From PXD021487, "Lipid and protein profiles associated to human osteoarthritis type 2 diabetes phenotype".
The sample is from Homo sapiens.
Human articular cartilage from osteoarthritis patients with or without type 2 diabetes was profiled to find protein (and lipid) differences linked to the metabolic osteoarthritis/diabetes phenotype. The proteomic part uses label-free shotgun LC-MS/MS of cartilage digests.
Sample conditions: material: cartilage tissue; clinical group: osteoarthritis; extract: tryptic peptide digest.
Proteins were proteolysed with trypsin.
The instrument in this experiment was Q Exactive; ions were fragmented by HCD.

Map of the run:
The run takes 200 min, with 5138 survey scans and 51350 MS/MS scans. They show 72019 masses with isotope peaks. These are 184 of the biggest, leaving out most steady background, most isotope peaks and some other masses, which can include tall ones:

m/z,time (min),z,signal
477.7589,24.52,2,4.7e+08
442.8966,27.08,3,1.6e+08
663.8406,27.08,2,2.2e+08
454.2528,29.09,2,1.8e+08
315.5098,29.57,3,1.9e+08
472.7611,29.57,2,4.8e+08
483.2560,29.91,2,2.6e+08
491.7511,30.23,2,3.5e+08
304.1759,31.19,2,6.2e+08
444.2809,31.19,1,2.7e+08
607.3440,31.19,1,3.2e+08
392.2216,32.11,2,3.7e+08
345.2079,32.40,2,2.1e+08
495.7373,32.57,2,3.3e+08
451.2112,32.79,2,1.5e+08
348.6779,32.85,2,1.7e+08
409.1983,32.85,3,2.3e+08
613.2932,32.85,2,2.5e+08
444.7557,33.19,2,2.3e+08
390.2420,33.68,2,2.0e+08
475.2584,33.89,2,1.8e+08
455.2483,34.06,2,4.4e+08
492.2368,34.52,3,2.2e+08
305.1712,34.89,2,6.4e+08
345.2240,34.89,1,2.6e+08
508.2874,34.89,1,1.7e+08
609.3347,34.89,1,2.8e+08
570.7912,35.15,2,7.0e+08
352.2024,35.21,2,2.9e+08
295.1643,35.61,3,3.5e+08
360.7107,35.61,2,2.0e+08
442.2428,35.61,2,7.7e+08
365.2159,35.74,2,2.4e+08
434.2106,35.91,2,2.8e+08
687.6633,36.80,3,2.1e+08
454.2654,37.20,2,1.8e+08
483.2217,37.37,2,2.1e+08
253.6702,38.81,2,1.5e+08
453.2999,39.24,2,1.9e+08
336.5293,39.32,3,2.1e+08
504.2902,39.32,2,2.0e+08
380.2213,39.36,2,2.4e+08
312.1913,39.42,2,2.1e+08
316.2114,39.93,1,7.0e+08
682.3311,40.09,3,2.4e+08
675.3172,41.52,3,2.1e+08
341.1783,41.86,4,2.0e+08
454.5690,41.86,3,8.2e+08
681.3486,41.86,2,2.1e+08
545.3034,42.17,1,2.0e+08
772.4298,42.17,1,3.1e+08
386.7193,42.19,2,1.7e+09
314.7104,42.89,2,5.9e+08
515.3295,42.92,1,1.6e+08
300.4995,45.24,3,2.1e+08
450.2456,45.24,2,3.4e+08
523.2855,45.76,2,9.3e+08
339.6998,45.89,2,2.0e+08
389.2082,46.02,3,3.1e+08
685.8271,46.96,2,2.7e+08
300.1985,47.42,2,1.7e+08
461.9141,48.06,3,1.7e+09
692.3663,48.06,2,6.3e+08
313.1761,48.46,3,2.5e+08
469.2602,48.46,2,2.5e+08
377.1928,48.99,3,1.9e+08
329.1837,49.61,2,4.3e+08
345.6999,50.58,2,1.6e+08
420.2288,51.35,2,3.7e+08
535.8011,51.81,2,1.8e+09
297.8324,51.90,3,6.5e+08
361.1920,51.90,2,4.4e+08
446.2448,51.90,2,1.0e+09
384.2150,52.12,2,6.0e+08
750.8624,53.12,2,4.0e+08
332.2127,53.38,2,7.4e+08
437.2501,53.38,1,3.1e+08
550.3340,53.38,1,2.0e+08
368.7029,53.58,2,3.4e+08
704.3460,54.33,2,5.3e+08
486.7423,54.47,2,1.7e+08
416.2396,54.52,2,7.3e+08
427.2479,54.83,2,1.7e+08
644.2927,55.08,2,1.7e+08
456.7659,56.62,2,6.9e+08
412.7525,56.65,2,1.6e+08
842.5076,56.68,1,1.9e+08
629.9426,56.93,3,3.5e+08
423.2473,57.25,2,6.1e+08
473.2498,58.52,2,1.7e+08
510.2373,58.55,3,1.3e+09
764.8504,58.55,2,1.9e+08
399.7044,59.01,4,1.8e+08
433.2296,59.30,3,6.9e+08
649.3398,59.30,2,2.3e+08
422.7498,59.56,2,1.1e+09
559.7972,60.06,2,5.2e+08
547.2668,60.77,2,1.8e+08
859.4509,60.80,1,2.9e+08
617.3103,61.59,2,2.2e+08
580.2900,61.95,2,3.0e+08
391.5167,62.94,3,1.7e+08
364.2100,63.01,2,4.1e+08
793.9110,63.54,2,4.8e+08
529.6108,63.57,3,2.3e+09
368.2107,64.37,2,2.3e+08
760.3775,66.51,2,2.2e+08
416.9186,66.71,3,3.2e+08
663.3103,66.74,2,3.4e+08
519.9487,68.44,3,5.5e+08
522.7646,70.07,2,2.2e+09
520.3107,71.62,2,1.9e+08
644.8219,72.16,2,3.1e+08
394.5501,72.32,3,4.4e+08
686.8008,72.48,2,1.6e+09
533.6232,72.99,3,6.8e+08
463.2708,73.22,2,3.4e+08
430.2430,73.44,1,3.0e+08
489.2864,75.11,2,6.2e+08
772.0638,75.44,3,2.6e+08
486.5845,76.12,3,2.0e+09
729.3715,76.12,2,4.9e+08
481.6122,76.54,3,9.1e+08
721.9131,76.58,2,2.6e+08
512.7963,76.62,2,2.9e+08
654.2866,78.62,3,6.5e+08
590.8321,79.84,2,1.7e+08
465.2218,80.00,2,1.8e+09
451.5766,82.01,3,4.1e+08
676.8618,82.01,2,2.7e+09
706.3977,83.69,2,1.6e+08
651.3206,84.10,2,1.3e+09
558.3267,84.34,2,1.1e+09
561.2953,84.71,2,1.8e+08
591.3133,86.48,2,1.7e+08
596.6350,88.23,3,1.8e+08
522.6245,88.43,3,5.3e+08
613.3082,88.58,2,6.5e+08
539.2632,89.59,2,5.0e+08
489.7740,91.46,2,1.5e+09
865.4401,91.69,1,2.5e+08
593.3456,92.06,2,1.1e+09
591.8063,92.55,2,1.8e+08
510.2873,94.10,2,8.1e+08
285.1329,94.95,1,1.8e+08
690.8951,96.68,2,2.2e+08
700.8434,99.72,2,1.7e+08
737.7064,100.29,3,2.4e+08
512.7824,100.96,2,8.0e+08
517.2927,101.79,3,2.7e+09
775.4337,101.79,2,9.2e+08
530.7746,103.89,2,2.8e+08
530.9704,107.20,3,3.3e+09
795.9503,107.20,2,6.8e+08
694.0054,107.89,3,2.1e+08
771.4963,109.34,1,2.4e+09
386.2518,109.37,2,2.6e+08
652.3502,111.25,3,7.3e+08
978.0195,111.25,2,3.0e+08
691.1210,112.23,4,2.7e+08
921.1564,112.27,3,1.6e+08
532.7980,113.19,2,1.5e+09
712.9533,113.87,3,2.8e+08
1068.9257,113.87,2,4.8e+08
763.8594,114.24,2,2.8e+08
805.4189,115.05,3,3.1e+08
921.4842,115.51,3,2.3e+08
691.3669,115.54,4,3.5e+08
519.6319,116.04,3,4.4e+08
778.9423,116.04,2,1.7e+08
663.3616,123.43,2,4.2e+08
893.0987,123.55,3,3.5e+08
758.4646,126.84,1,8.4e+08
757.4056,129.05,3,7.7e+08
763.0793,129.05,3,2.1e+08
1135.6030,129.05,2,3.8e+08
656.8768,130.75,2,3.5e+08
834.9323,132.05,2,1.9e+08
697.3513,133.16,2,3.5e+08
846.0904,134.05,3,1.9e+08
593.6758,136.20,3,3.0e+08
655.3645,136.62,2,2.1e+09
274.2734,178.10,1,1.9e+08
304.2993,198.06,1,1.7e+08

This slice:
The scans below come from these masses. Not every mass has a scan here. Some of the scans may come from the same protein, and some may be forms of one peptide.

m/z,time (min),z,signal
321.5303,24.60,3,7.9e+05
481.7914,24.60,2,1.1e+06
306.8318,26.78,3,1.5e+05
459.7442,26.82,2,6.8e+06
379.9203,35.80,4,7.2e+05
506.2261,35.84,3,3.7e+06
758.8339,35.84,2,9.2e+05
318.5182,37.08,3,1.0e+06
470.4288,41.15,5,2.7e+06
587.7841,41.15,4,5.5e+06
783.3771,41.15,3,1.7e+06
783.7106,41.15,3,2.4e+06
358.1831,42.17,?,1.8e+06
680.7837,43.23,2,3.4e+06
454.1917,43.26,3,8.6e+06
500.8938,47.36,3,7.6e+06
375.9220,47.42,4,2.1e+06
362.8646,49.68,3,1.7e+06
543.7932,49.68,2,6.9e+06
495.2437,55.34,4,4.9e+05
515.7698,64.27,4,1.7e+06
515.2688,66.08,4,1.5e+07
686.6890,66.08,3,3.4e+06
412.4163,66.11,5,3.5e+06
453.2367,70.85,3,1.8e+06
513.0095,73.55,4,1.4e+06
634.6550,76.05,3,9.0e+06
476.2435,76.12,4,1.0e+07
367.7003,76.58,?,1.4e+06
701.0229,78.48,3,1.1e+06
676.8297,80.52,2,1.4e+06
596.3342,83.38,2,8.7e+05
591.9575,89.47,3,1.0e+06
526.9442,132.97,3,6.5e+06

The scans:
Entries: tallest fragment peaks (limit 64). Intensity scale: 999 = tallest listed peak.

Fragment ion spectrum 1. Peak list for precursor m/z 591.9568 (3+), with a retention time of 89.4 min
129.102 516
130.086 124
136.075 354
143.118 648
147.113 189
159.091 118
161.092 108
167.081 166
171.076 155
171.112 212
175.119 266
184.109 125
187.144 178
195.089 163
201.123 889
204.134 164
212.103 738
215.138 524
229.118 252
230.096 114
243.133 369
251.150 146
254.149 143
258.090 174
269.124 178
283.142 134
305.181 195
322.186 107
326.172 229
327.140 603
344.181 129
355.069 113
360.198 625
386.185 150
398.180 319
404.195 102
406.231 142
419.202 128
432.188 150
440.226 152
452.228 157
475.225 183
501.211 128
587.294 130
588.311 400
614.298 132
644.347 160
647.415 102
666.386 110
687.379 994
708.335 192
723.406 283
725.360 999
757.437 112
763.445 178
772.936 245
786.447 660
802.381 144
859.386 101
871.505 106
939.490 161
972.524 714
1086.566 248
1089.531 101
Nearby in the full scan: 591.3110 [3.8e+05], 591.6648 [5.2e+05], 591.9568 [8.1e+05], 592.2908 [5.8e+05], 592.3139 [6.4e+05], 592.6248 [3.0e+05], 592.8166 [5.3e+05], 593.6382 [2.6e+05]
Call: GLTSPC(+57.02)KDINTFIHGN, 90%
From: Angiogenin (ANG, P03950)
Peaks accounted for: a2 (143.12); b2 (171.11); y4-NH3^2 (212.10); b3-H2O (254.15); y3 (327.14); y4 (440.23); y5 (587.29); y12^2 (708.34); y7 (802.38); b8 (859.39)

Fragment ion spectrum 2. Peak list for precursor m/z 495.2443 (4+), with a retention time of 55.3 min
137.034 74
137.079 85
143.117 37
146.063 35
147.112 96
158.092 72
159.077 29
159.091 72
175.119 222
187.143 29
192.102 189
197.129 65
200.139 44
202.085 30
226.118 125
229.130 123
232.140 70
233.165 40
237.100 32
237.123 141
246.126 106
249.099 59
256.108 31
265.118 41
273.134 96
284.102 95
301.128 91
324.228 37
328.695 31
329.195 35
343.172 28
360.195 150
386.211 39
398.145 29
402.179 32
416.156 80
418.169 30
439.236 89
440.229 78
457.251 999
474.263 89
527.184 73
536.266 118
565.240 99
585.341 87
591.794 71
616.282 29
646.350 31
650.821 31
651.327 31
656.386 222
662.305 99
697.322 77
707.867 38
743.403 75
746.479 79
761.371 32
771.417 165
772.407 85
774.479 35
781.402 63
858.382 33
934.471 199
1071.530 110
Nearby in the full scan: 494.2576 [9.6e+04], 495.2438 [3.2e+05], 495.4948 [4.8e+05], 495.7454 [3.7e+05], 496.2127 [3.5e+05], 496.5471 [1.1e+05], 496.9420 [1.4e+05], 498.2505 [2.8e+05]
Call: YTH(+15.99)FLTQHYDAKPQGR, 75%
From: Angiogenin (ANG, P03950), if the peptide is right
Peaks accounted for: y1-NH3 (158.09); y1 (175.12); internal AK (200.14); internal PQ (226.12); y4^2 (229.13); y2 (232.14); a2 (237.12); b2 (265.12); internal H(+15.99)F-CO (273.13); internal H(+15.99)F (301.13); y6^2 (328.70); y3-NH3 (343.17); y3 (360.20); y7^2 (386.21); internal TH(+15.99)F (402.18); internal HYD (416.16); b3 (418.17); y4-NH3 (440.23); y4 (457.25); y9^2 (536.27); b4 (565.24); y5 (585.34); y10-NH3^2 (591.79); y11^2 (650.82); y11^2 iso1 (651.33); y6 (656.39); b11^2 (697.32); b12^2 (761.37); y7 (771.42); y8 (934.47); y9 (1071.53)

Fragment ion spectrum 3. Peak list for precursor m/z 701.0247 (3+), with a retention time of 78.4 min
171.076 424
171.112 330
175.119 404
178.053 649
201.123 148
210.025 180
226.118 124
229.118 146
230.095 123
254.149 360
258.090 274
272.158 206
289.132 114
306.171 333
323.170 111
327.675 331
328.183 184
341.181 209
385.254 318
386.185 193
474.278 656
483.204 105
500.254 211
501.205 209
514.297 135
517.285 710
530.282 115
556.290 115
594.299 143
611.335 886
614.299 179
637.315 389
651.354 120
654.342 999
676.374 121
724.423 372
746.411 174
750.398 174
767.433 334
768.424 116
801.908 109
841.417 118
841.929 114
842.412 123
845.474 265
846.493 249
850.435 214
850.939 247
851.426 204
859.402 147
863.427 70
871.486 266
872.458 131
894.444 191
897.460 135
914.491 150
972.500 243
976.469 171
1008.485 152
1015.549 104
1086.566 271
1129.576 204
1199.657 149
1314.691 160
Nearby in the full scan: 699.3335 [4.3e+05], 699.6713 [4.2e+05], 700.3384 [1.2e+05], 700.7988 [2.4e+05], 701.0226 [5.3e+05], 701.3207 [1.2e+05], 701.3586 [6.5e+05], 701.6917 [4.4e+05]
Compared with scan 1, this peptide measures about 327.20 Da heavier. Shared peaks include that scan's b2 and b8. Shifted by that mass: scan 1's y3 to 654.34 (y5 here), y4 to 767.43 (y6 here), y5 to 914.49 (y7 here), y7 to 1129.58 (y9 here).
Call: GLTSPC(+57.02)KDINTFIHGNK(+43.01)R, 60%; GLTSPC(+57.02)K(+43.01)DINTFIHGNKR, 10%
From: Angiogenin (ANG, P03950), if the peptide is right
Peaks accounted for (best match): b2 (171.11); y1 (175.12); b3-H2O (254.15); b3 (272.16); y5^2 (327.68); b4-H2O (341.18); internal PC(+57.02)K (386.19); y4-NH3 (500.25); y4 (517.29); y9-H2O^2 (556.29); b11^2 (594.30); internal PC(+57.02)KDI (614.30); y5-NH3 (637.32); y5 (654.34); y6-NH3 (750.40); y6 (767.43); b8 (859.40); y14-NH3^2 (863.43); y7-NH3 (897.46); y7 (914.49); b9 (972.50); y8 (1015.55); y9 (1129.58)

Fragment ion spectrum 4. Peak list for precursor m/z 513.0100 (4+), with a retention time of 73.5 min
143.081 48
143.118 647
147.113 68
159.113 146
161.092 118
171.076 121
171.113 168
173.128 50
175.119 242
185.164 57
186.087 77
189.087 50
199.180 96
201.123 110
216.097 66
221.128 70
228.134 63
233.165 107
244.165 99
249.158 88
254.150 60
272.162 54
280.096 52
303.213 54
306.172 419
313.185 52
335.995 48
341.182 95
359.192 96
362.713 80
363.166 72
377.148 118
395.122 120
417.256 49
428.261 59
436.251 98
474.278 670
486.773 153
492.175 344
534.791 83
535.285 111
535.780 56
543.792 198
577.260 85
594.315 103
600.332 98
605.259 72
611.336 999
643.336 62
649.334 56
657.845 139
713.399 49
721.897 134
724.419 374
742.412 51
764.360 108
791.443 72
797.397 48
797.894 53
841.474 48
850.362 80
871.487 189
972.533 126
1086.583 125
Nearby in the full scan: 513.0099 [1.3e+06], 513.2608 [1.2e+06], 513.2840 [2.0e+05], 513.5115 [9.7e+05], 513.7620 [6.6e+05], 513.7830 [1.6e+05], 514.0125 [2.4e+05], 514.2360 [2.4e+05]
Call: GLTSPC(+47.98)KDINTFIHGNKR, 90%
From: Angiogenin (ANG, P03950)
Peaks accounted for: a2 (143.12); internal TS-CO (161.09); internal TS-H2O (171.08); b2 (171.11); y1 (175.12); internal TS (189.09); internal NT (216.10); internal IN (228.13); a3 (244.17); b3-H2O (254.15); b3 (272.16); internal C(+47.98)K (280.10); y2 (303.21); y5^2 (306.17); b4-H2O (341.18); b4 (359.19); y6^2 (362.71); internal NTF (363.17); internal PC(+47.98)K (377.15); internal C(+47.98)KD (395.12); y3 (417.26); y7^2 (436.25); y4 (474.28); y8^2 (486.77); internal PC(+47.98)KD (492.18); y9-H2O^2 (534.79); y9-NH3^2 (535.29); y9^2 (543.79); y5-NH3 (594.32); y10^2 (600.33); internal PC(+47.98)KDI (605.26); y5 (611.34); y11-NH3^2 (649.33); y11^2 (657.85); y12^2 (721.90); y6 (724.42); y13^2 (797.40); y13^2 iso1 (797.89); b8 (850.36); y7 (871.49); y8 (972.53); y9 (1086.58)

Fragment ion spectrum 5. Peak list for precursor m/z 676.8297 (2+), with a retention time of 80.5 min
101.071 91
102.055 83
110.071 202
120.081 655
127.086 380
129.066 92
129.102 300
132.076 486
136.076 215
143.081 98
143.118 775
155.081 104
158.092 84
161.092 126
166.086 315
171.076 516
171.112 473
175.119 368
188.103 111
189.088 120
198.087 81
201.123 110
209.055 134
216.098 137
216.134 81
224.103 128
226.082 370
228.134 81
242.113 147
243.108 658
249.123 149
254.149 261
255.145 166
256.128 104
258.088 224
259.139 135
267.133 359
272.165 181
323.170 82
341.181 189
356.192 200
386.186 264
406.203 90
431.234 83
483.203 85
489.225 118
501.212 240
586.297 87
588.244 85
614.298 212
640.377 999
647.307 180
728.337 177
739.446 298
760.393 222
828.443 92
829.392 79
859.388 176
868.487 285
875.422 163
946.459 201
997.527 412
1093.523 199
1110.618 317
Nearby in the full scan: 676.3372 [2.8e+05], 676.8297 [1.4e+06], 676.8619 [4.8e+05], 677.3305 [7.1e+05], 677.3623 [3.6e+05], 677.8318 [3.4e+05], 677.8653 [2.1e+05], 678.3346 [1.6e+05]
Against scan 1, this peptide measures about 421.20 Da lighter. Recurring here: scan 1's b2 and b8. Shifted by that mass: scan 1's y5 to 166.09 (y1 here).
Call: GLTSPC(+57.02)KDINTF, 80%
From: Angiogenin (ANG, P03950), if the peptide is right
Peaks accounted for: immonium F (120.08); a2 (143.12); y1 (166.09); b2 (171.11); y2-H2O (249.12); b3-H2O (254.15); y2 (267.13); b4-H2O (341.18); internal PC(+57.02)K (386.19); y8-NH3^2 (489.23); internal PC(+57.02)KD (501.21); internal PC(+57.02)KDI (614.30); internal PC(+57.02)KDIN (728.34); b8 (859.39)

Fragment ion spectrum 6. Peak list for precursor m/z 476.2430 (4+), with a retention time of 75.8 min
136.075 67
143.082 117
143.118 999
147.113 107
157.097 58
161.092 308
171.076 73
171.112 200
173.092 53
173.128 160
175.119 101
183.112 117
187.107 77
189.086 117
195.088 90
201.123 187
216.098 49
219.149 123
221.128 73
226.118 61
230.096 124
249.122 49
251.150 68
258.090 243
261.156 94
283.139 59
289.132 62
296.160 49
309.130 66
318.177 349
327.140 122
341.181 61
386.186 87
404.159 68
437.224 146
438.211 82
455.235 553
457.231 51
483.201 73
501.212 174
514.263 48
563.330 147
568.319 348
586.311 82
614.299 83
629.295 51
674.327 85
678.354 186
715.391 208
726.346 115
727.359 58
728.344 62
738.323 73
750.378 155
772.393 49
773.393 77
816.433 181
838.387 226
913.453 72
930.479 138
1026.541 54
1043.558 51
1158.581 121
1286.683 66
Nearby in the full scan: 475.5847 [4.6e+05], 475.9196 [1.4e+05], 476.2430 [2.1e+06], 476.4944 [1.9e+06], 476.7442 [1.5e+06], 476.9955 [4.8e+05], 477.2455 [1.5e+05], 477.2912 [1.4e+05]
Relative to scan 1, this peptide measures about 128.09 Da heavier. Shared peaks include scan 1's b2. Moved by the same mass, divided by the ion's charge: that scan's y3 to 455.24 (y4 here), y4 to 568.32 (y5 here), y5 to 715.39 (y6 here), y7 to 930.48 (y8 here), y12^2 to 772.39 (y13^2 here).
Call: GLTSPC(+57.02)KDINTFIHGNK, 99%
From: Angiogenin (ANG, P03950)
Peaks accounted for: a2 (143.12); y1 (147.11); internal TS-CO (161.09); internal TS-H2O (171.08); b2 (171.11); internal TS (189.09); internal HG (195.09); internal NT (216.10); internal TF-CO (221.13); internal PC(+57.02)-CO (230.10); internal TF (249.12); internal IH (251.15); internal PC(+57.02) (258.09); y2 (261.16); internal C(+57.02)K (289.13); internal HGN (309.13); y3 (318.18); b4-H2O (341.18); internal PC(+57.02)K (386.19); internal C(+57.02)KD (404.16); y4-H2O (437.22); y4-NH3 (438.21); y4 (455.24); y8-NH3^2 (457.23); internal PC(+57.02)KD (501.21); y5 (568.32); internal PC(+57.02)KDI (614.30); y6 (715.39); internal PC(+57.02)KDIN (728.34); y13^2 (772.39); y7 (816.43); y8-NH3 (913.45); y8 (930.48); y9-NH3 (1026.54); y9 (1043.56); y10 (1158.58); y11 (1286.68)

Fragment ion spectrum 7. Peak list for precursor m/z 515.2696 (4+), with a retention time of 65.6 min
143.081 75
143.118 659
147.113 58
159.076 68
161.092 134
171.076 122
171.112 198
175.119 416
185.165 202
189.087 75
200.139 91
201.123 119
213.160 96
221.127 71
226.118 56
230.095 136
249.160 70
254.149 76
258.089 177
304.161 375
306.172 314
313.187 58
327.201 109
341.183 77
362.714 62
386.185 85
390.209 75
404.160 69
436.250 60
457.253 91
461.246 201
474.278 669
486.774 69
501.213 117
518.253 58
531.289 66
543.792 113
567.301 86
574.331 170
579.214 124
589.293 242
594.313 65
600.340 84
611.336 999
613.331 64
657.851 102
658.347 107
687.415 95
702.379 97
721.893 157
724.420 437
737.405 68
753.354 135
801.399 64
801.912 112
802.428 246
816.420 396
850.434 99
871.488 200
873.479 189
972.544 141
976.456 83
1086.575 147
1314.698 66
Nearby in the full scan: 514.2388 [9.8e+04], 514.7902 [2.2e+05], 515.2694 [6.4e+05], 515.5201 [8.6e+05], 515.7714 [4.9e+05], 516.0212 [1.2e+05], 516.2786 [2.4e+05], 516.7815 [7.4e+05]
Compared with scan 4, the neutral mass is about 9.04 Da heavier. Shared peaks include scan 4's y7^2, y8, y8^2, y9, y9^2, y10^2, y11^2 and y12^2. Moved by the same mass, divided by the ion's charge: scan 4's y13^2 to 801.91.
Call: GLTSPC(+57.02)KDINTFIHGNKR, 99%
From: Angiogenin (ANG, P03950)
Peaks accounted for: a2 (143.12); internal TS-CO (161.09); internal TS-H2O (171.08); b2 (171.11); y1 (175.12); internal TS (189.09); internal PC(+57.02)-CO (230.10); b3-H2O (254.15); internal PC(+57.02) (258.09); y5^2 (306.17); b4-H2O (341.18); y6^2 (362.71); internal PC(+57.02)K (386.19); internal C(+57.02)KD (404.16); y7^2 (436.25); y4-NH3 (457.25); y4 (474.28); y8^2 (486.77); internal PC(+57.02)KD (501.21); y9^2 (543.79); y14^3 (567.30); y5-NH3 (594.31); y10^2 (600.34); y5 (611.34); y11^2 (657.85); y11^2 iso1 (658.35); y12^2 (721.89); y6 (724.42); y13^2 (801.91); y14^2 (850.43); y7 (871.49); y8 (972.54); y9 (1086.58); y11 (1314.70)

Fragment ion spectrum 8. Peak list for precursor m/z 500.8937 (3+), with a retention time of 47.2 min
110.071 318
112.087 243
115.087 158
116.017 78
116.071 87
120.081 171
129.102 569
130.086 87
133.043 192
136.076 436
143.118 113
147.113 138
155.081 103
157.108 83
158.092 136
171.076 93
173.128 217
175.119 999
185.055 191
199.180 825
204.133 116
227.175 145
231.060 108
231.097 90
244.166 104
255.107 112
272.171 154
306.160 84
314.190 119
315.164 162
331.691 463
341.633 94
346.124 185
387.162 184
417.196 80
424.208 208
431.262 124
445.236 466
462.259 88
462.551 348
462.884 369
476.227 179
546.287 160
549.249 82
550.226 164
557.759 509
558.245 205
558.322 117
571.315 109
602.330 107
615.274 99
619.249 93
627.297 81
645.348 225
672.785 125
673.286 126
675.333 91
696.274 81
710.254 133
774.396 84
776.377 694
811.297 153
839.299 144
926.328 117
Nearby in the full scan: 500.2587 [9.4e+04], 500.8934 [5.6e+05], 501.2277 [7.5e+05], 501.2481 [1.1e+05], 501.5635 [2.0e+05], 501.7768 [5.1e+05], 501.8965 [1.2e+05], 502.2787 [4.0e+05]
Call: DDRYC(+57.02)ESIMRR, 99%
From: Angiogenin (ANG, P03950)
Peaks accounted for: immonium R-NH3 (112.09); immonium C(cam) (133.04); immonium Y (136.08); y1-H2O (157.11); y1-NH3 (158.09); y1 (175.12); b2 (231.06); y2-NH3 (314.19); y5^2 (331.69); b3 (387.16); y9^3 (424.21); y3-NH3 (445.24); y3 (462.26); y10^3 (462.55); y10^3 iso1 (462.88); y7^2 (476.23); y8-NH3^2 (549.25); b4 (550.23); y8^2 (557.76); y4-NH3 (558.32); y9-NH3^2 (627.30); y5-NH3 (645.35); b5 (710.25); y6-NH3 (774.40); a6 (811.30); b6 (839.30); b7 (926.33)
Probable co-eluting peptide: LITEDVQGK, 2+, precursor 501.78. Ions: y1 (147.11); y2 (204.13); b2 (227.18); y4 (431.26); y5 (546.29); y6 (675.33); y7 (776.38)

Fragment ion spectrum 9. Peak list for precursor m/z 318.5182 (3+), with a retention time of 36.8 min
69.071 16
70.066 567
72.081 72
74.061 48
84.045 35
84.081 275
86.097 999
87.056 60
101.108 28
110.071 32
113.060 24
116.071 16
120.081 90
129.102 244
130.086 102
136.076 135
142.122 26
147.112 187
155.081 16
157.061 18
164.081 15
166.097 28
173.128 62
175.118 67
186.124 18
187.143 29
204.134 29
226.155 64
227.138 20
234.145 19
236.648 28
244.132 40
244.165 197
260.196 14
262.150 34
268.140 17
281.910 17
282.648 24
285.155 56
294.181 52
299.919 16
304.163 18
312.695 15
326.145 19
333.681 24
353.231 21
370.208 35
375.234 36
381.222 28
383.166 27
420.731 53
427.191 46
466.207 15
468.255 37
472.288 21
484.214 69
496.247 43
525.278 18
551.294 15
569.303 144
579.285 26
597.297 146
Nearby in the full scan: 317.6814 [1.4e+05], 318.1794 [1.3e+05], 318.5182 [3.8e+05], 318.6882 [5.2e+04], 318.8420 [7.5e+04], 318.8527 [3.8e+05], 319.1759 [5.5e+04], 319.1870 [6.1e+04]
Call: LTAFGGFLK, 50%
From: Laminin subunit alpha-1 (LAMA1, P25391), if the peptide is right
Peaks accounted for: y1^2 (74.06); immonium K-NH3 (84.08); immonium L/I (86.10); immonium K (101.11); immonium F (120.08); y1-H2O (129.10); y1-NH3 (130.09); y1 (147.11); a2 (187.14); y3^2 (204.13); y2 (260.20); y7^2 (370.21); y8^2 (420.73)

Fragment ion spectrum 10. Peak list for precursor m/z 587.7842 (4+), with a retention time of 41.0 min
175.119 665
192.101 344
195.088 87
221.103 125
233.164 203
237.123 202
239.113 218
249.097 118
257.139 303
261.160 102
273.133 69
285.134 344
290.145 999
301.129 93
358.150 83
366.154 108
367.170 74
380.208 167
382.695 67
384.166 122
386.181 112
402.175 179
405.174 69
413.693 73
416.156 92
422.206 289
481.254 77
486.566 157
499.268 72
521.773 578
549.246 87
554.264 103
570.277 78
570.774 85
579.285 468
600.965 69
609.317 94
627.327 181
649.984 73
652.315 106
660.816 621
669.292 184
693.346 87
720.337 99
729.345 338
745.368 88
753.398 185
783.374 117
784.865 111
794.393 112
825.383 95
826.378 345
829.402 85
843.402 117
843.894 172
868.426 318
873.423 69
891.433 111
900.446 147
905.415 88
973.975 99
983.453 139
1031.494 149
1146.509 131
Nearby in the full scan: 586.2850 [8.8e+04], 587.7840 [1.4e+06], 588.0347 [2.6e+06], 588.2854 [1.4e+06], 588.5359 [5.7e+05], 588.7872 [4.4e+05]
Call: YTHFLTQHYDAKPQGRDDR, 99%
From: Angiogenin (ANG, P03950)
Peaks accounted for: y1 (175.12); internal TH-H2O (221.10); internal FL-CO (233.16); a2 (237.12); internal TH (239.11); internal HF-CO (257.14); internal FL (261.16); internal HY-CO (273.13); internal HF (285.13); y2 (290.15); internal HY (301.13); internal TQH (367.17); b3-H2O (384.17); internal THF (386.18); b3 (402.18); y3 (405.17); y7-NH3^2 (413.69); internal HYD (416.16); y7^2 (422.21); y12^3 (486.57); internal THFL (499.27); y9^2 (521.77); b4 (549.25); internal PQGRD (554.26); y10-H2O^2 (570.28); y10-NH3^2 (570.77); y10^2 (579.29); y11^2 (660.82); internal PQGRDD (669.29); y12-H2O^2 (720.34); y12^2 (729.35); b6-H2O (745.37); precursor^3 (783.37); y13-NH3^2 (784.87); y7-NH3 (826.38); y7 (843.40); y14^2 (843.89); b7-H2O (873.42); b7 (891.43); y15^2 (900.45); y16^2 (973.98)

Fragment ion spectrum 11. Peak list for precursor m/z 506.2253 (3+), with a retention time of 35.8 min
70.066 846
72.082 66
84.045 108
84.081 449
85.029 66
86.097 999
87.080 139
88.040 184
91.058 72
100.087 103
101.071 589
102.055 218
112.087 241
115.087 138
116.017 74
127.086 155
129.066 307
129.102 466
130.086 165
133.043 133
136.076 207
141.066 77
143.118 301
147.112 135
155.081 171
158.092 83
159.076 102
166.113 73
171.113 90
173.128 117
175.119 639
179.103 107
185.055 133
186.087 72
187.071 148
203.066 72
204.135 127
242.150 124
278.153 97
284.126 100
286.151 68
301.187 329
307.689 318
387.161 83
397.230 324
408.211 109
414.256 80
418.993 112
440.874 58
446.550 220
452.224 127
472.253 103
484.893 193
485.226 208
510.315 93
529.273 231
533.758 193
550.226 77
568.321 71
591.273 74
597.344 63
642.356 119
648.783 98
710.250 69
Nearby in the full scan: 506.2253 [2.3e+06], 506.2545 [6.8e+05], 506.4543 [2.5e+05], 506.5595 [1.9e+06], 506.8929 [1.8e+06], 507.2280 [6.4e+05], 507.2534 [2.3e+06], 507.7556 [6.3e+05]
Compared with scan 8, this peptide measures about 15.99 Da heavier. Shared peaks include that scan's b3, b4, b5 and y1.
Call: DDRYC(+57.02)ESIM(+15.99)RR, 95%
From: Angiogenin (ANG, P03950)
Peaks accounted for: immonium E-H2O (84.05); immonium L/I (86.10); a1 (88.04); immonium E (102.06); immonium R-NH3 (112.09); immonium C(cam) (133.04); immonium Y (136.08); y1-NH3 (158.09); y2^2 (166.11); y1 (175.12); a2 (203.07); b3 (387.16); y3-CH4SO (414.26); precursor-CH4SO^3 (484.89); precursor-CH4SO^3 iso1 (485.23); b4 (550.23); b5 (710.25)

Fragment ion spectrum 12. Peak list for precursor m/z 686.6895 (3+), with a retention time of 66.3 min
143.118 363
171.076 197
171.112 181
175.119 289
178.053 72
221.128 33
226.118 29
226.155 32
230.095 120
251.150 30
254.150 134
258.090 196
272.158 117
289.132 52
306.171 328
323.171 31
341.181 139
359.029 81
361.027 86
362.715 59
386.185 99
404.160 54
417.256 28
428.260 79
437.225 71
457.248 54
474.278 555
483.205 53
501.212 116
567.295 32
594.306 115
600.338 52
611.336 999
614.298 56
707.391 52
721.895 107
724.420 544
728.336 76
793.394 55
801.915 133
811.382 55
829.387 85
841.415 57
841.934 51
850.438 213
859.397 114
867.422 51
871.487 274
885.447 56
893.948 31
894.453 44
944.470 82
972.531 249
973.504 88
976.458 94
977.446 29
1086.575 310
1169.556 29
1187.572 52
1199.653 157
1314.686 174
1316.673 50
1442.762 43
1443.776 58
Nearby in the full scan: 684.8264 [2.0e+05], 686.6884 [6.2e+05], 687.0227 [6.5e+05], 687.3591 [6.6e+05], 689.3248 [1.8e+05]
The same neutral mass as scan 7, at another charge. The peaks in common include scan 7's y7, y8, y9, y10^2, y11, y12^2, y13^2 and y14^2.
Call: GLTSPC(+57.02)KDINTFIHGNKR, 99%
From: Angiogenin (ANG, P03950)
Peaks accounted for: a2 (143.12); b2 (171.11); y1 (175.12); internal PC(+57.02)-CO (230.10); internal IH (251.15); b3-H2O (254.15); internal PC(+57.02) (258.09); b3 (272.16); internal C(+57.02)K (289.13); y5^2 (306.17); b4-H2O (341.18); y6^2 (362.72); internal PC(+57.02)K (386.19); internal C(+57.02)KD (404.16); y3 (417.26); internal HGNK (437.23); y4-NH3 (457.25); y4 (474.28); internal PC(+57.02)KD (501.21); y5-NH3 (594.31); y10^2 (600.34); y5 (611.34); internal PC(+57.02)KDI (614.30); y6-NH3 (707.39); y12^2 (721.90); y6 (724.42); internal PC(+57.02)KDIN (728.34); y13-NH3^2 (793.39); y13^2 (801.92); y14^2 (850.44); b8 (859.40); y7 (871.49); y15-NH3^2 (885.45); y15^2 (893.95); y15^2 iso1 (894.45); y16^2 (944.47); y8 (972.53); y9 (1086.58); b11-H2O (1169.56); b11 (1187.57); y10 (1199.65); y11 (1314.69)

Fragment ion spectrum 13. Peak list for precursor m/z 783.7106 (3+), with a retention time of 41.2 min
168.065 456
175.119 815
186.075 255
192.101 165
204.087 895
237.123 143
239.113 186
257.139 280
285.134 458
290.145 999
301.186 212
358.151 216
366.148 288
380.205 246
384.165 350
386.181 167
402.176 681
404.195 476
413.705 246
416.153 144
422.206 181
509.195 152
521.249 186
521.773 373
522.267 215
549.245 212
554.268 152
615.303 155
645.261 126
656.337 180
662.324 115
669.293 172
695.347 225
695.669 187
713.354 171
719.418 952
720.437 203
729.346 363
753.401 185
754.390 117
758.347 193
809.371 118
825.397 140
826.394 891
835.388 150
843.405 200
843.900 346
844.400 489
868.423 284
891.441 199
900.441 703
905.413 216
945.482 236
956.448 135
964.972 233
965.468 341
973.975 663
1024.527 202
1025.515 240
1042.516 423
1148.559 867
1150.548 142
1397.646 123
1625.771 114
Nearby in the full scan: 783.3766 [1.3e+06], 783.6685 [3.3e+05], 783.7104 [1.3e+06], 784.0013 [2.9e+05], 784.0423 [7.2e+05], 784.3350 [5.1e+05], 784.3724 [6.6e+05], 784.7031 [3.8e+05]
Call: YTHFLTQHYDAKPQGRDDR as its M+1 isotope, 99%
From: Angiogenin (ANG, P03950)
Peaks accounted for: y1 (175.12); a2 (237.12); internal TH (239.11); internal HF-CO (257.14); internal HF (285.13); y2 (290.15); b3-H2O (384.17); internal THF (386.18); b3 (402.18); internal HYD (416.15); y7^2 (422.21); a4 (521.25); y9^2 (521.77); b4 (549.25); internal PQGRD (554.27); b5 (662.32); internal PQGRDD (669.29); y12^2 (729.35); y7-H2O (825.40); y7-H2O iso1 (826.39); y14-NH3^2 (835.39); y7 (843.41); y14^2 (843.90); y14^2 iso1 (844.40); b7 (891.44); y15^2 (900.44); y16-H2O^2 (964.97); y16-NH3^2 (965.47); y16^2 (973.98); y9-H2O (1024.53); y9-NH3 (1025.52)

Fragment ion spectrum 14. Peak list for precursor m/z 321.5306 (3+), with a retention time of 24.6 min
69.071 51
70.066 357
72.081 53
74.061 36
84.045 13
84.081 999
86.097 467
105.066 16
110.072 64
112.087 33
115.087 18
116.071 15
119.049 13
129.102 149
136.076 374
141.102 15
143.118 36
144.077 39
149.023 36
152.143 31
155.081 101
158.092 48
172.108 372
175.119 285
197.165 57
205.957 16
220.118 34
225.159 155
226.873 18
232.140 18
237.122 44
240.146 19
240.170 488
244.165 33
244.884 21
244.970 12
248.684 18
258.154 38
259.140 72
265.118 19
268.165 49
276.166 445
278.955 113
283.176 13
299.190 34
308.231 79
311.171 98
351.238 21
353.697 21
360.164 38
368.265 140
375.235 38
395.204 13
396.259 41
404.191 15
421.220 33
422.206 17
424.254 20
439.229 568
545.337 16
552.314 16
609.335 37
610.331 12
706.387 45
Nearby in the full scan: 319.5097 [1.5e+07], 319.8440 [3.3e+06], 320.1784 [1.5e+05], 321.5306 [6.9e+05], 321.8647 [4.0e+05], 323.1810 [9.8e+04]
Call: KKPGIYTR, 99%
From: Complement factor D (CFD, P00746)
Peaks accounted for: immonium P (70.07); immonium T (74.06); immonium K-NH3 (84.08); immonium L/I (86.10); immonium R-NH3 (112.09); b2^2 (129.10); immonium Y (136.08); internal PG (155.08); y1-NH3 (158.09); y1 (175.12); y3^2 (220.12); internal YT-CO (237.12); b2-NH3 (240.17); y2-H2O (258.15); y2-NH3 (259.14); internal YT (265.12); internal PGI (268.17); y2 (276.17); internal KPG (283.18); y6^2 (353.70); internal KPGI (396.26); y3-H2O (421.22); y3-NH3 (422.21); y3 (439.23); y4 (552.31); y5 (609.34); y6 (706.39)

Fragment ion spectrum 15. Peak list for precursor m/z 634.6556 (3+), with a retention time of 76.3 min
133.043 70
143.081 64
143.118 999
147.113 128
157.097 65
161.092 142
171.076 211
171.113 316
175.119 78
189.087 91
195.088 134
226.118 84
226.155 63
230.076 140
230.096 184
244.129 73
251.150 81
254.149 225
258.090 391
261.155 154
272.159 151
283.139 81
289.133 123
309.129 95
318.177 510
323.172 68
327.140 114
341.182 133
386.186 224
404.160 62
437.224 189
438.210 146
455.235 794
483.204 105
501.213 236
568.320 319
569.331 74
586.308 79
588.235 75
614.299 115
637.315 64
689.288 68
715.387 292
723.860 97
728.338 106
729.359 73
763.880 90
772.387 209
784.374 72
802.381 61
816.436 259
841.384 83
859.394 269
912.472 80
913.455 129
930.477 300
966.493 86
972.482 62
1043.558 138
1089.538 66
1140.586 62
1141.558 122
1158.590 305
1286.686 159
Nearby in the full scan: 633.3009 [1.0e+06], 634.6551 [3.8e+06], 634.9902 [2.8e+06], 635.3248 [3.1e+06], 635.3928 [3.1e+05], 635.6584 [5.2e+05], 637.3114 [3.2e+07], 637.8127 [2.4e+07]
Same neutral mass as scan 6, in a different charge state and at about the same time. The peaks in common include that scan's y5, y6, y7, y8, y9, y10, y11 and y13^2.
Call: GLTSPC(+57.02)KDINTFIHGNK, 99%
From: Angiogenin (ANG, P03950)
Peaks accounted for: immonium C(cam) (133.04); a2 (143.12); y1 (147.11); internal TS-CO (161.09); internal TS-H2O (171.08); b2 (171.11); internal TS (189.09); internal HG (195.09); internal PC(+57.02)-CO (230.10); y2-NH3 (244.13); internal IH (251.15); b3-H2O (254.15); internal PC(+57.02) (258.09); y2 (261.16); b3 (272.16); internal C(+57.02)K (289.13); internal HGN (309.13); y3 (318.18); b4-H2O (341.18); internal PC(+57.02)K (386.19); internal C(+57.02)KD (404.16); y4-H2O (437.22); y4-NH3 (438.21); y4 (455.24); internal PC(+57.02)KD (501.21); y5 (568.32); internal PC(+57.02)KDI (614.30); y6 (715.39); y12^2 (723.86); internal PC(+57.02)KDIN (728.34); y13-NH3^2 (763.88); y13^2 (772.39); b14-NH3^2 (784.37); y7 (816.44); b8-H2O (841.38); b8 (859.39); y8-H2O (912.47); y8-NH3 (913.46); y8 (930.48); b9 (972.48); y9 (1043.56); y10-H2O (1140.59); y10-NH3 (1141.56); y10 (1158.59); y11 (1286.69)

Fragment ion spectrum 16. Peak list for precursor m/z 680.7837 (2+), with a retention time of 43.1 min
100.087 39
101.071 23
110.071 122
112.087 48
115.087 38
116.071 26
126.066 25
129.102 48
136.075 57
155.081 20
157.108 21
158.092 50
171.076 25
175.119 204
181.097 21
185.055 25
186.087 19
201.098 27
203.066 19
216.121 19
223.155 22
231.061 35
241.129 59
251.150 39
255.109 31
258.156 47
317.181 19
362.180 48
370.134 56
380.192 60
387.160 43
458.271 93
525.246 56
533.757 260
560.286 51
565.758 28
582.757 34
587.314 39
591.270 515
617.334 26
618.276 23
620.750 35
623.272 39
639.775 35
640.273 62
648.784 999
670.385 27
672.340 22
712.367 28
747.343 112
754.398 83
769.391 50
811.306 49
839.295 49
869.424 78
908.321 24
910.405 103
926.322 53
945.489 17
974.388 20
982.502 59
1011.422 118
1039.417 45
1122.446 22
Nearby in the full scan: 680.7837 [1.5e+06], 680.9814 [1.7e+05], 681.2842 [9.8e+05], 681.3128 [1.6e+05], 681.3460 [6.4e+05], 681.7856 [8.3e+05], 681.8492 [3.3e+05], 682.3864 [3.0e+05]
Against scan 8, this peptide measures about 140.11 Da lighter. Recurring here: that scan's b2, b3, b6, b7 and y1.
Call: DDRYC(+57.02)ESIM(+15.99)R, 99%
From: Angiogenin (ANG, P03950)
Peaks accounted for: immonium R-NH3 (112.09); immonium Y (136.08); y1-H2O (157.11); y1-NH3 (158.09); y1 (175.12); a2 (203.07); b2 (231.06); y2-CH4SO (258.16); b3-NH3 (370.13); b3 (387.16); y4-CH4SO (458.27); y8-CH4SO^2 (533.76); y8^2 (565.76); y5-CH4SO (587.31); y9-CH4SO^2 (591.27); y9^2 (623.27); precursor-CH4SO^2 (648.78); y6-CH4SO (747.34); a6 (811.31); b6 (839.30); b7-H2O (908.32); y7-CH4SO (910.41); b7 (926.32); a8 (1011.42); b8 (1039.42); b9-CH4SO (1122.45)

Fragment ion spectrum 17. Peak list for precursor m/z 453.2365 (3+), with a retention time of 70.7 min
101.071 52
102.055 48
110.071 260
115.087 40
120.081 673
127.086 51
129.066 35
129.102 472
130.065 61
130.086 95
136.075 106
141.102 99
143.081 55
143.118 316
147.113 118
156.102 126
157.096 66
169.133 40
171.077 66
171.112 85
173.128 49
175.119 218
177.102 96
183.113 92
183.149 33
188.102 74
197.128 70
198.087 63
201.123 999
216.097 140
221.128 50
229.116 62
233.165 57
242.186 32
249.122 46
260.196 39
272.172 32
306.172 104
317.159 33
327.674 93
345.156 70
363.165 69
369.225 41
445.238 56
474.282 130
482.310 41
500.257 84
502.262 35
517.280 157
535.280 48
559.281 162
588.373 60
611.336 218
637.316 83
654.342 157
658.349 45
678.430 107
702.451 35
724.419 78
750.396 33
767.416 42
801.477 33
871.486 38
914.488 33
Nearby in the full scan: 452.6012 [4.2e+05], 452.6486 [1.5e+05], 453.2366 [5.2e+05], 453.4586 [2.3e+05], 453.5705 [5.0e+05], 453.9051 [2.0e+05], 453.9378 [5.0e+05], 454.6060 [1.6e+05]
Call: DINTFIHGNK(+43.01)R, 90%
From: Angiogenin (ANG, P03950)
Peaks accounted for: immonium H (110.07); immonium F (120.08); y1 (175.12); internal NT-CO (188.10); internal NT-H2O (198.09); a2 (201.12); internal NT (216.10); internal TF-CO (221.13); b2 (229.12); internal TF (249.12); y5^2 (327.67); internal NTF (363.17); y4-NH3 (500.26); y4 (517.28); y5-NH3 (637.32); y5 (654.34); y6-NH3 (750.40); y6 (767.42); y7 (914.49)

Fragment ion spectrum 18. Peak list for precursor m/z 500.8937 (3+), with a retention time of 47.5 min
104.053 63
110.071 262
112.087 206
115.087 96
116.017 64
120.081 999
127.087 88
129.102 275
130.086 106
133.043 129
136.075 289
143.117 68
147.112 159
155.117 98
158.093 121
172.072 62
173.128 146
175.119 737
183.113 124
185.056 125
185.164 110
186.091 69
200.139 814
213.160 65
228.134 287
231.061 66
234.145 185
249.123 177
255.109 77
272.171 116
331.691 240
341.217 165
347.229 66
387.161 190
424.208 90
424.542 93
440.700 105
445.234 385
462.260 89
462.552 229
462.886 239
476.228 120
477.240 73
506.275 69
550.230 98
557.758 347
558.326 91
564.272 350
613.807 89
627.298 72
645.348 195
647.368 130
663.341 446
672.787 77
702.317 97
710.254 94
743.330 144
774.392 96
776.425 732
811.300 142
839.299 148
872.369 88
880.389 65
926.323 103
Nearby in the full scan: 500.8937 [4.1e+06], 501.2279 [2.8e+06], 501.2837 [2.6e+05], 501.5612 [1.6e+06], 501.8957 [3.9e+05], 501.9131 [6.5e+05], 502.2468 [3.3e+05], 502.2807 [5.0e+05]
The same precursor as scan 8 and at about the same time. The peaks in common include scan 8's b7, y1, y3, y5^2, y7^2, y8^2, y9^3 and y10^3.
Call: DDRYC(+57.02)ESIMRR, 99%
From: Angiogenin (ANG, P03950)
Peaks accounted for: immonium M (104.05); immonium R-NH3 (112.09); immonium C(cam) (133.04); immonium Y (136.08); y1-NH3 (158.09); y1 (175.12); b2 (231.06); y5^2 (331.69); b3 (387.16); y9^3 (424.21); y9^3 iso1 (424.54); y3-NH3 (445.23); y3 (462.26); y10^3 (462.55); y10^3 iso1 (462.89); y7^2 (476.23); b4 (550.23); y8^2 (557.76); y9-NH3^2 (627.30); y5-NH3 (645.35); b5 (710.25); y6-NH3 (774.39); a6 (811.30); b6 (839.30); b7 (926.32)

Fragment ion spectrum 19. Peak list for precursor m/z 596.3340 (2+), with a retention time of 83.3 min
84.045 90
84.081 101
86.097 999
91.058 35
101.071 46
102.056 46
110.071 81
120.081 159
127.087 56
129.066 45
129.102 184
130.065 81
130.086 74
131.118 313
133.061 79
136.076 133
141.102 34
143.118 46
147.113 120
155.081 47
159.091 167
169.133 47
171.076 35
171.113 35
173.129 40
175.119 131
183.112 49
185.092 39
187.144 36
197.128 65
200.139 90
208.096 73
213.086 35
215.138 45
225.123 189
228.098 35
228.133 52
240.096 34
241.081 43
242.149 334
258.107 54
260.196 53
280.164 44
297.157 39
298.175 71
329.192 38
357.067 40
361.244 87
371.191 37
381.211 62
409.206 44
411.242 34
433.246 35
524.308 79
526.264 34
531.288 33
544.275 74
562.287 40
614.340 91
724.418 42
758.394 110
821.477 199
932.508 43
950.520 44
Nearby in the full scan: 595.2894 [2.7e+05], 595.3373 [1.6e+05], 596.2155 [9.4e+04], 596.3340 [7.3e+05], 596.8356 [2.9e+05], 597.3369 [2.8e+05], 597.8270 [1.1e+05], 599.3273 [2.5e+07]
Call: LQEPSLYTIK, 99%
From: Coatomer subunit zeta-2 (COPZ2, Q9P299)
Peaks accounted for: immonium E-H2O (84.05); immonium K-NH3 (84.08); immonium L/I (86.10); immonium Q (101.07); immonium E (102.06); y1-H2O (129.10); y1-NH3 (130.09); immonium Y (136.08); y1 (147.11); internal PS (185.09); internal TI-CO (187.14); internal TI-H2O (197.13); internal TI (215.14); b2-NH3 (225.12); internal QE-H2O (240.10); b2 (242.15); internal QE (258.11); y2 (260.20); internal PSL-H2O (280.16); internal PSL (298.18); y3 (361.24); b3 (371.19); y7^2 (411.24); y4 (524.31); internal PSLYT (562.29); y6 (724.42); y7 (821.48); y8-H2O (932.51); y8 (950.52)

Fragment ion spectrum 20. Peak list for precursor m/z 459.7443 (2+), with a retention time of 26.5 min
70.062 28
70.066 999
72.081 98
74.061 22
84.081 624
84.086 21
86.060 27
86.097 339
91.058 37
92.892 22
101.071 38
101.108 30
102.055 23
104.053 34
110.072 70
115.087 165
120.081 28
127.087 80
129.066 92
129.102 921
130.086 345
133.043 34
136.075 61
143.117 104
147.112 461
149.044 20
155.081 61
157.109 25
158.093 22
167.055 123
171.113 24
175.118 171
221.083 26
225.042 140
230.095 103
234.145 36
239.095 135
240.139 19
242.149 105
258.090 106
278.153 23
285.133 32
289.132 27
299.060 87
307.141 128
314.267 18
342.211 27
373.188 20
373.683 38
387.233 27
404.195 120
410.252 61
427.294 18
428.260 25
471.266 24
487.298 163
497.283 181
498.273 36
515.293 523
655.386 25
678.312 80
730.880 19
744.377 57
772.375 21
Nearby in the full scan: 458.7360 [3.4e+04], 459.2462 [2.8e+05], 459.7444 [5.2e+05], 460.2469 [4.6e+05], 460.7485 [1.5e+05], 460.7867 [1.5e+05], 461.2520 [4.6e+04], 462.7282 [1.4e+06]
Call: RGLTSPC(+57.02)K, 95%
From: Angiogenin (ANG, P03950)
Peaks accounted for: immonium P (70.07); immonium T (74.06); immonium K-NH3 (84.08); immonium L/I (86.10); immonium K (101.11); y1-H2O (129.10); y1-NH3 (130.09); immonium C(cam) (133.04); internal GL-CO (143.12); y1 (147.11); internal GL (171.11); internal PC(+57.02)-CO (230.10); internal PC(+57.02) (258.09); y2-H2O (289.13); y2 (307.14); y3 (404.20); b4-H2O (410.25); b4 (428.26); a5 (487.30); b5-H2O (497.28); b5 (515.29); a7 (744.38); b7 (772.38)

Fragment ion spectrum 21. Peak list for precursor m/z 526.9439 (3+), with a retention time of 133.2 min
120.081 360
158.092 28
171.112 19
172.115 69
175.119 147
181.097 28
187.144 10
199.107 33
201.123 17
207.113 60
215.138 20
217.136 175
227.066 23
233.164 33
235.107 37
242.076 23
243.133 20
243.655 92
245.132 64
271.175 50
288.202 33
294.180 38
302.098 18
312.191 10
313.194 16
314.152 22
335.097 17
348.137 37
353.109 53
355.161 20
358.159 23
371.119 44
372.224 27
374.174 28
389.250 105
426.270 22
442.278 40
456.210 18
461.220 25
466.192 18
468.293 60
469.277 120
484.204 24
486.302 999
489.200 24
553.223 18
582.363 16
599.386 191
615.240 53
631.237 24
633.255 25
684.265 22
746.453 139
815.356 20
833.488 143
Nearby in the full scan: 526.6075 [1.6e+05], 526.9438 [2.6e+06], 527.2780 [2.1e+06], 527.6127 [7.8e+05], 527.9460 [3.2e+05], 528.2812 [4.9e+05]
Call: IEDHLENELPTIR, 50%; IEDHLENELTPIR, 25%
Peaks accounted for (best match): y1-NH3 (158.09); internal PT-CO (171.11); y1 (175.12); internal PT-H2O (181.10); internal PT (199.11); a2 (215.14); b2 (243.13); y4^2 (243.66); y2-NH3 (271.18); y2 (288.20); internal LPT-H2O (294.18); internal LPT (312.19); b3 (358.16); y3-NH3 (372.22); y3 (389.25); y4-H2O (468.29); y4-NH3 (469.28); y4 (486.30); y5-NH3 (582.36); y5 (599.39)

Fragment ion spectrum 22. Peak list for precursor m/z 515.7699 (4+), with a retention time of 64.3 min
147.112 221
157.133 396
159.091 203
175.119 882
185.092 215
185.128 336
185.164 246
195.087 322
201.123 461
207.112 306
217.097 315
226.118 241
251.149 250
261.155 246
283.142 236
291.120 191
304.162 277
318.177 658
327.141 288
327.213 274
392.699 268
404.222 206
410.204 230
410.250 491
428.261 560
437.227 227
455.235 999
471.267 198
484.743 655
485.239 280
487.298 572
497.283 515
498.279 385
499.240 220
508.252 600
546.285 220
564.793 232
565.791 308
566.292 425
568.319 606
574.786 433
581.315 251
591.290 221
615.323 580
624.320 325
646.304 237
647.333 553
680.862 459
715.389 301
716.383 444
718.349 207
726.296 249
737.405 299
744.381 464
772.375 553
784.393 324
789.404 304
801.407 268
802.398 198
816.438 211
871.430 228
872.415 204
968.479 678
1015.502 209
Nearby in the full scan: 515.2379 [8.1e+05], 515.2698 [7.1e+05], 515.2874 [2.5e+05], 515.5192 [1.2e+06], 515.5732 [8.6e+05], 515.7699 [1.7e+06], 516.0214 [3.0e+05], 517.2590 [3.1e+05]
Call: RGLTSPC(+57.02)KDINTFIHGNK as its M+2 isotope, 99%
From: Angiogenin (ANG, P03950)
Peaks accounted for: y1 (147.11); y2 (261.16); y3 (318.18); b3 (327.21); b4-H2O (410.25); b4 (428.26); y4-H2O (437.23); y4 (455.24); b5-H2O (497.28); b9^2 (508.25); b10^2 (564.79); y5 (568.32); y6 (715.39); a7 (744.38); b7 (772.38); y7 (816.44); b9 (1015.50)

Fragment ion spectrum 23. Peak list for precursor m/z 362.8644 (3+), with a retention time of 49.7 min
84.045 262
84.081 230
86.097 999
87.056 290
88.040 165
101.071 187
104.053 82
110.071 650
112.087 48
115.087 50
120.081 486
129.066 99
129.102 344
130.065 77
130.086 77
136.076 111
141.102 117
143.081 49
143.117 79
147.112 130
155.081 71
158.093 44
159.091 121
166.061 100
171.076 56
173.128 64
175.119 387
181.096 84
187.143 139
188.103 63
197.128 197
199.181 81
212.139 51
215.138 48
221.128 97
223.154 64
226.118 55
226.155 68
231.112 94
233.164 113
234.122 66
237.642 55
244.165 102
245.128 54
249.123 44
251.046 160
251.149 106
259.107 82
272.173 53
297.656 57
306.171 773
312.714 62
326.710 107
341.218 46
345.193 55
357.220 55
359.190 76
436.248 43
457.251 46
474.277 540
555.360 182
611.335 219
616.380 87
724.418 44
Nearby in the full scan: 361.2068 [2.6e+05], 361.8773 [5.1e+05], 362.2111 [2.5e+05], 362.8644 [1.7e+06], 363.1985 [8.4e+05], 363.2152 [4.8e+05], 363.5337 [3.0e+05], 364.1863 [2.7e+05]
Against scan 12, this peptide measures about 971.48 Da lighter. Recurring here: scan 12's y1, y4, y5, y5^2 and y6.
Call: NTFIHGNKR, 99%
From: Angiogenin (ANG, P03950)
Peaks accounted for: immonium K-NH3 (84.08); immonium L/I (86.10); a1 (87.06); immonium H (110.07); immonium R-NH3 (112.09); immonium F (120.08); y1-NH3 (158.09); y1 (175.12); a2 (188.10); internal TF-CO (221.13); internal IH-CO (223.15); internal TF-H2O (231.11); y4^2 (237.64); internal TF (249.12); internal IH (251.15); y5-NH3^2 (297.66); y5^2 (306.17); y7^2 (436.25); y4-NH3 (457.25); y4 (474.28); y5 (611.34); y6 (724.42)

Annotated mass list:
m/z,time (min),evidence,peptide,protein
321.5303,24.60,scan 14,KKPGIYTR,CFD
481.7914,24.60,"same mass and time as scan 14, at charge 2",KKPGIYTR,CFD
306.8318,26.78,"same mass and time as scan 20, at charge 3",RGLTSPC(+57.02)K,ANG
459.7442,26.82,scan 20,RGLTSPC(+57.02)K,ANG
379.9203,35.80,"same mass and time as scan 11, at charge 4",DDRYC(+57.02)ESIM(+15.99)RR,ANG
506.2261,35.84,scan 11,DDRYC(+57.02)ESIM(+15.99)RR,ANG
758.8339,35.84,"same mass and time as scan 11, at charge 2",DDRYC(+57.02)ESIM(+15.99)RR,ANG
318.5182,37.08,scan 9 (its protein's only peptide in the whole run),LTAFGGFLK (uncertain),"LAMA1, if the peptide is right (rests on one peptide)"
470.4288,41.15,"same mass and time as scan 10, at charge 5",YTHFLTQHYDAKPQGRDDR,ANG
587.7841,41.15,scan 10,YTHFLTQHYDAKPQGRDDR,ANG
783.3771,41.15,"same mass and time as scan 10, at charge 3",YTHFLTQHYDAKPQGRDDR,ANG
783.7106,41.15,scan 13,YTHFLTQHYDAKPQGRDDR as its M+1 isotope,ANG
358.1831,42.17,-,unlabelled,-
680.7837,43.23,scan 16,DDRYC(+57.02)ESIM(+15.99)R,ANG
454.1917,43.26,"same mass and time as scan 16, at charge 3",DDRYC(+57.02)ESIM(+15.99)R,ANG
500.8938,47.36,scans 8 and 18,DDRYC(+57.02)ESIMRR,ANG
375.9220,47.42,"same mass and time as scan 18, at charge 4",DDRYC(+57.02)ESIMRR,ANG
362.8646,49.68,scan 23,NTFIHGNKR,ANG
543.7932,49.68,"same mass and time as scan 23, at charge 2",NTFIHGNKR,ANG
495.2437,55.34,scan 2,YTH(+15.99)FLTQHYDAKPQGR (uncertain),"ANG, if the peptide is right"
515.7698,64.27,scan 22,RGLTSPC(+57.02)KDINTFIHGNK as its M+2 isotope,ANG
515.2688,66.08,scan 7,GLTSPC(+57.02)KDINTFIHGNKR,ANG
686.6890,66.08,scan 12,GLTSPC(+57.02)KDINTFIHGNKR,ANG
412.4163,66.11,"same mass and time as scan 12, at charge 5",GLTSPC(+57.02)KDINTFIHGNKR,ANG
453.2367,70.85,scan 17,DINTFIHGNK(+43.01)R,ANG
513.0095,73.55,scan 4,GLTSPC(+47.98)KDINTFIHGNKR,ANG
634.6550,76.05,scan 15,GLTSPC(+57.02)KDINTFIHGNK,ANG
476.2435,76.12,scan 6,GLTSPC(+57.02)KDINTFIHGNK,ANG
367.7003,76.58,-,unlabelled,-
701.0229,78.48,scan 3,GLTSPC(+57.02)KDINTFIHGNK(+43.01)R (uncertain),"ANG, if the peptide is right"
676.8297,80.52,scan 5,GLTSPC(+57.02)KDINTF (uncertain),"ANG, if the peptide is right"
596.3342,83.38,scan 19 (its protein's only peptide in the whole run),LQEPSLYTIK,COPZ2 (rests on one peptide)
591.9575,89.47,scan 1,GLTSPC(+57.02)KDINTFIHGN,ANG
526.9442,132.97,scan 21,IEDHLENELPTIR (only a guess),-

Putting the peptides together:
- Scans 1, 4, 6, 7, 8, 10, 11, 12, 13, 15, 16, 17, 18, 20, 22 and 23: 10 peptides of Angiogenin (ANG, P03950). These scans cover residues 30-75 of its 147 residues. Scans 2, 3 and 5 may belong here too.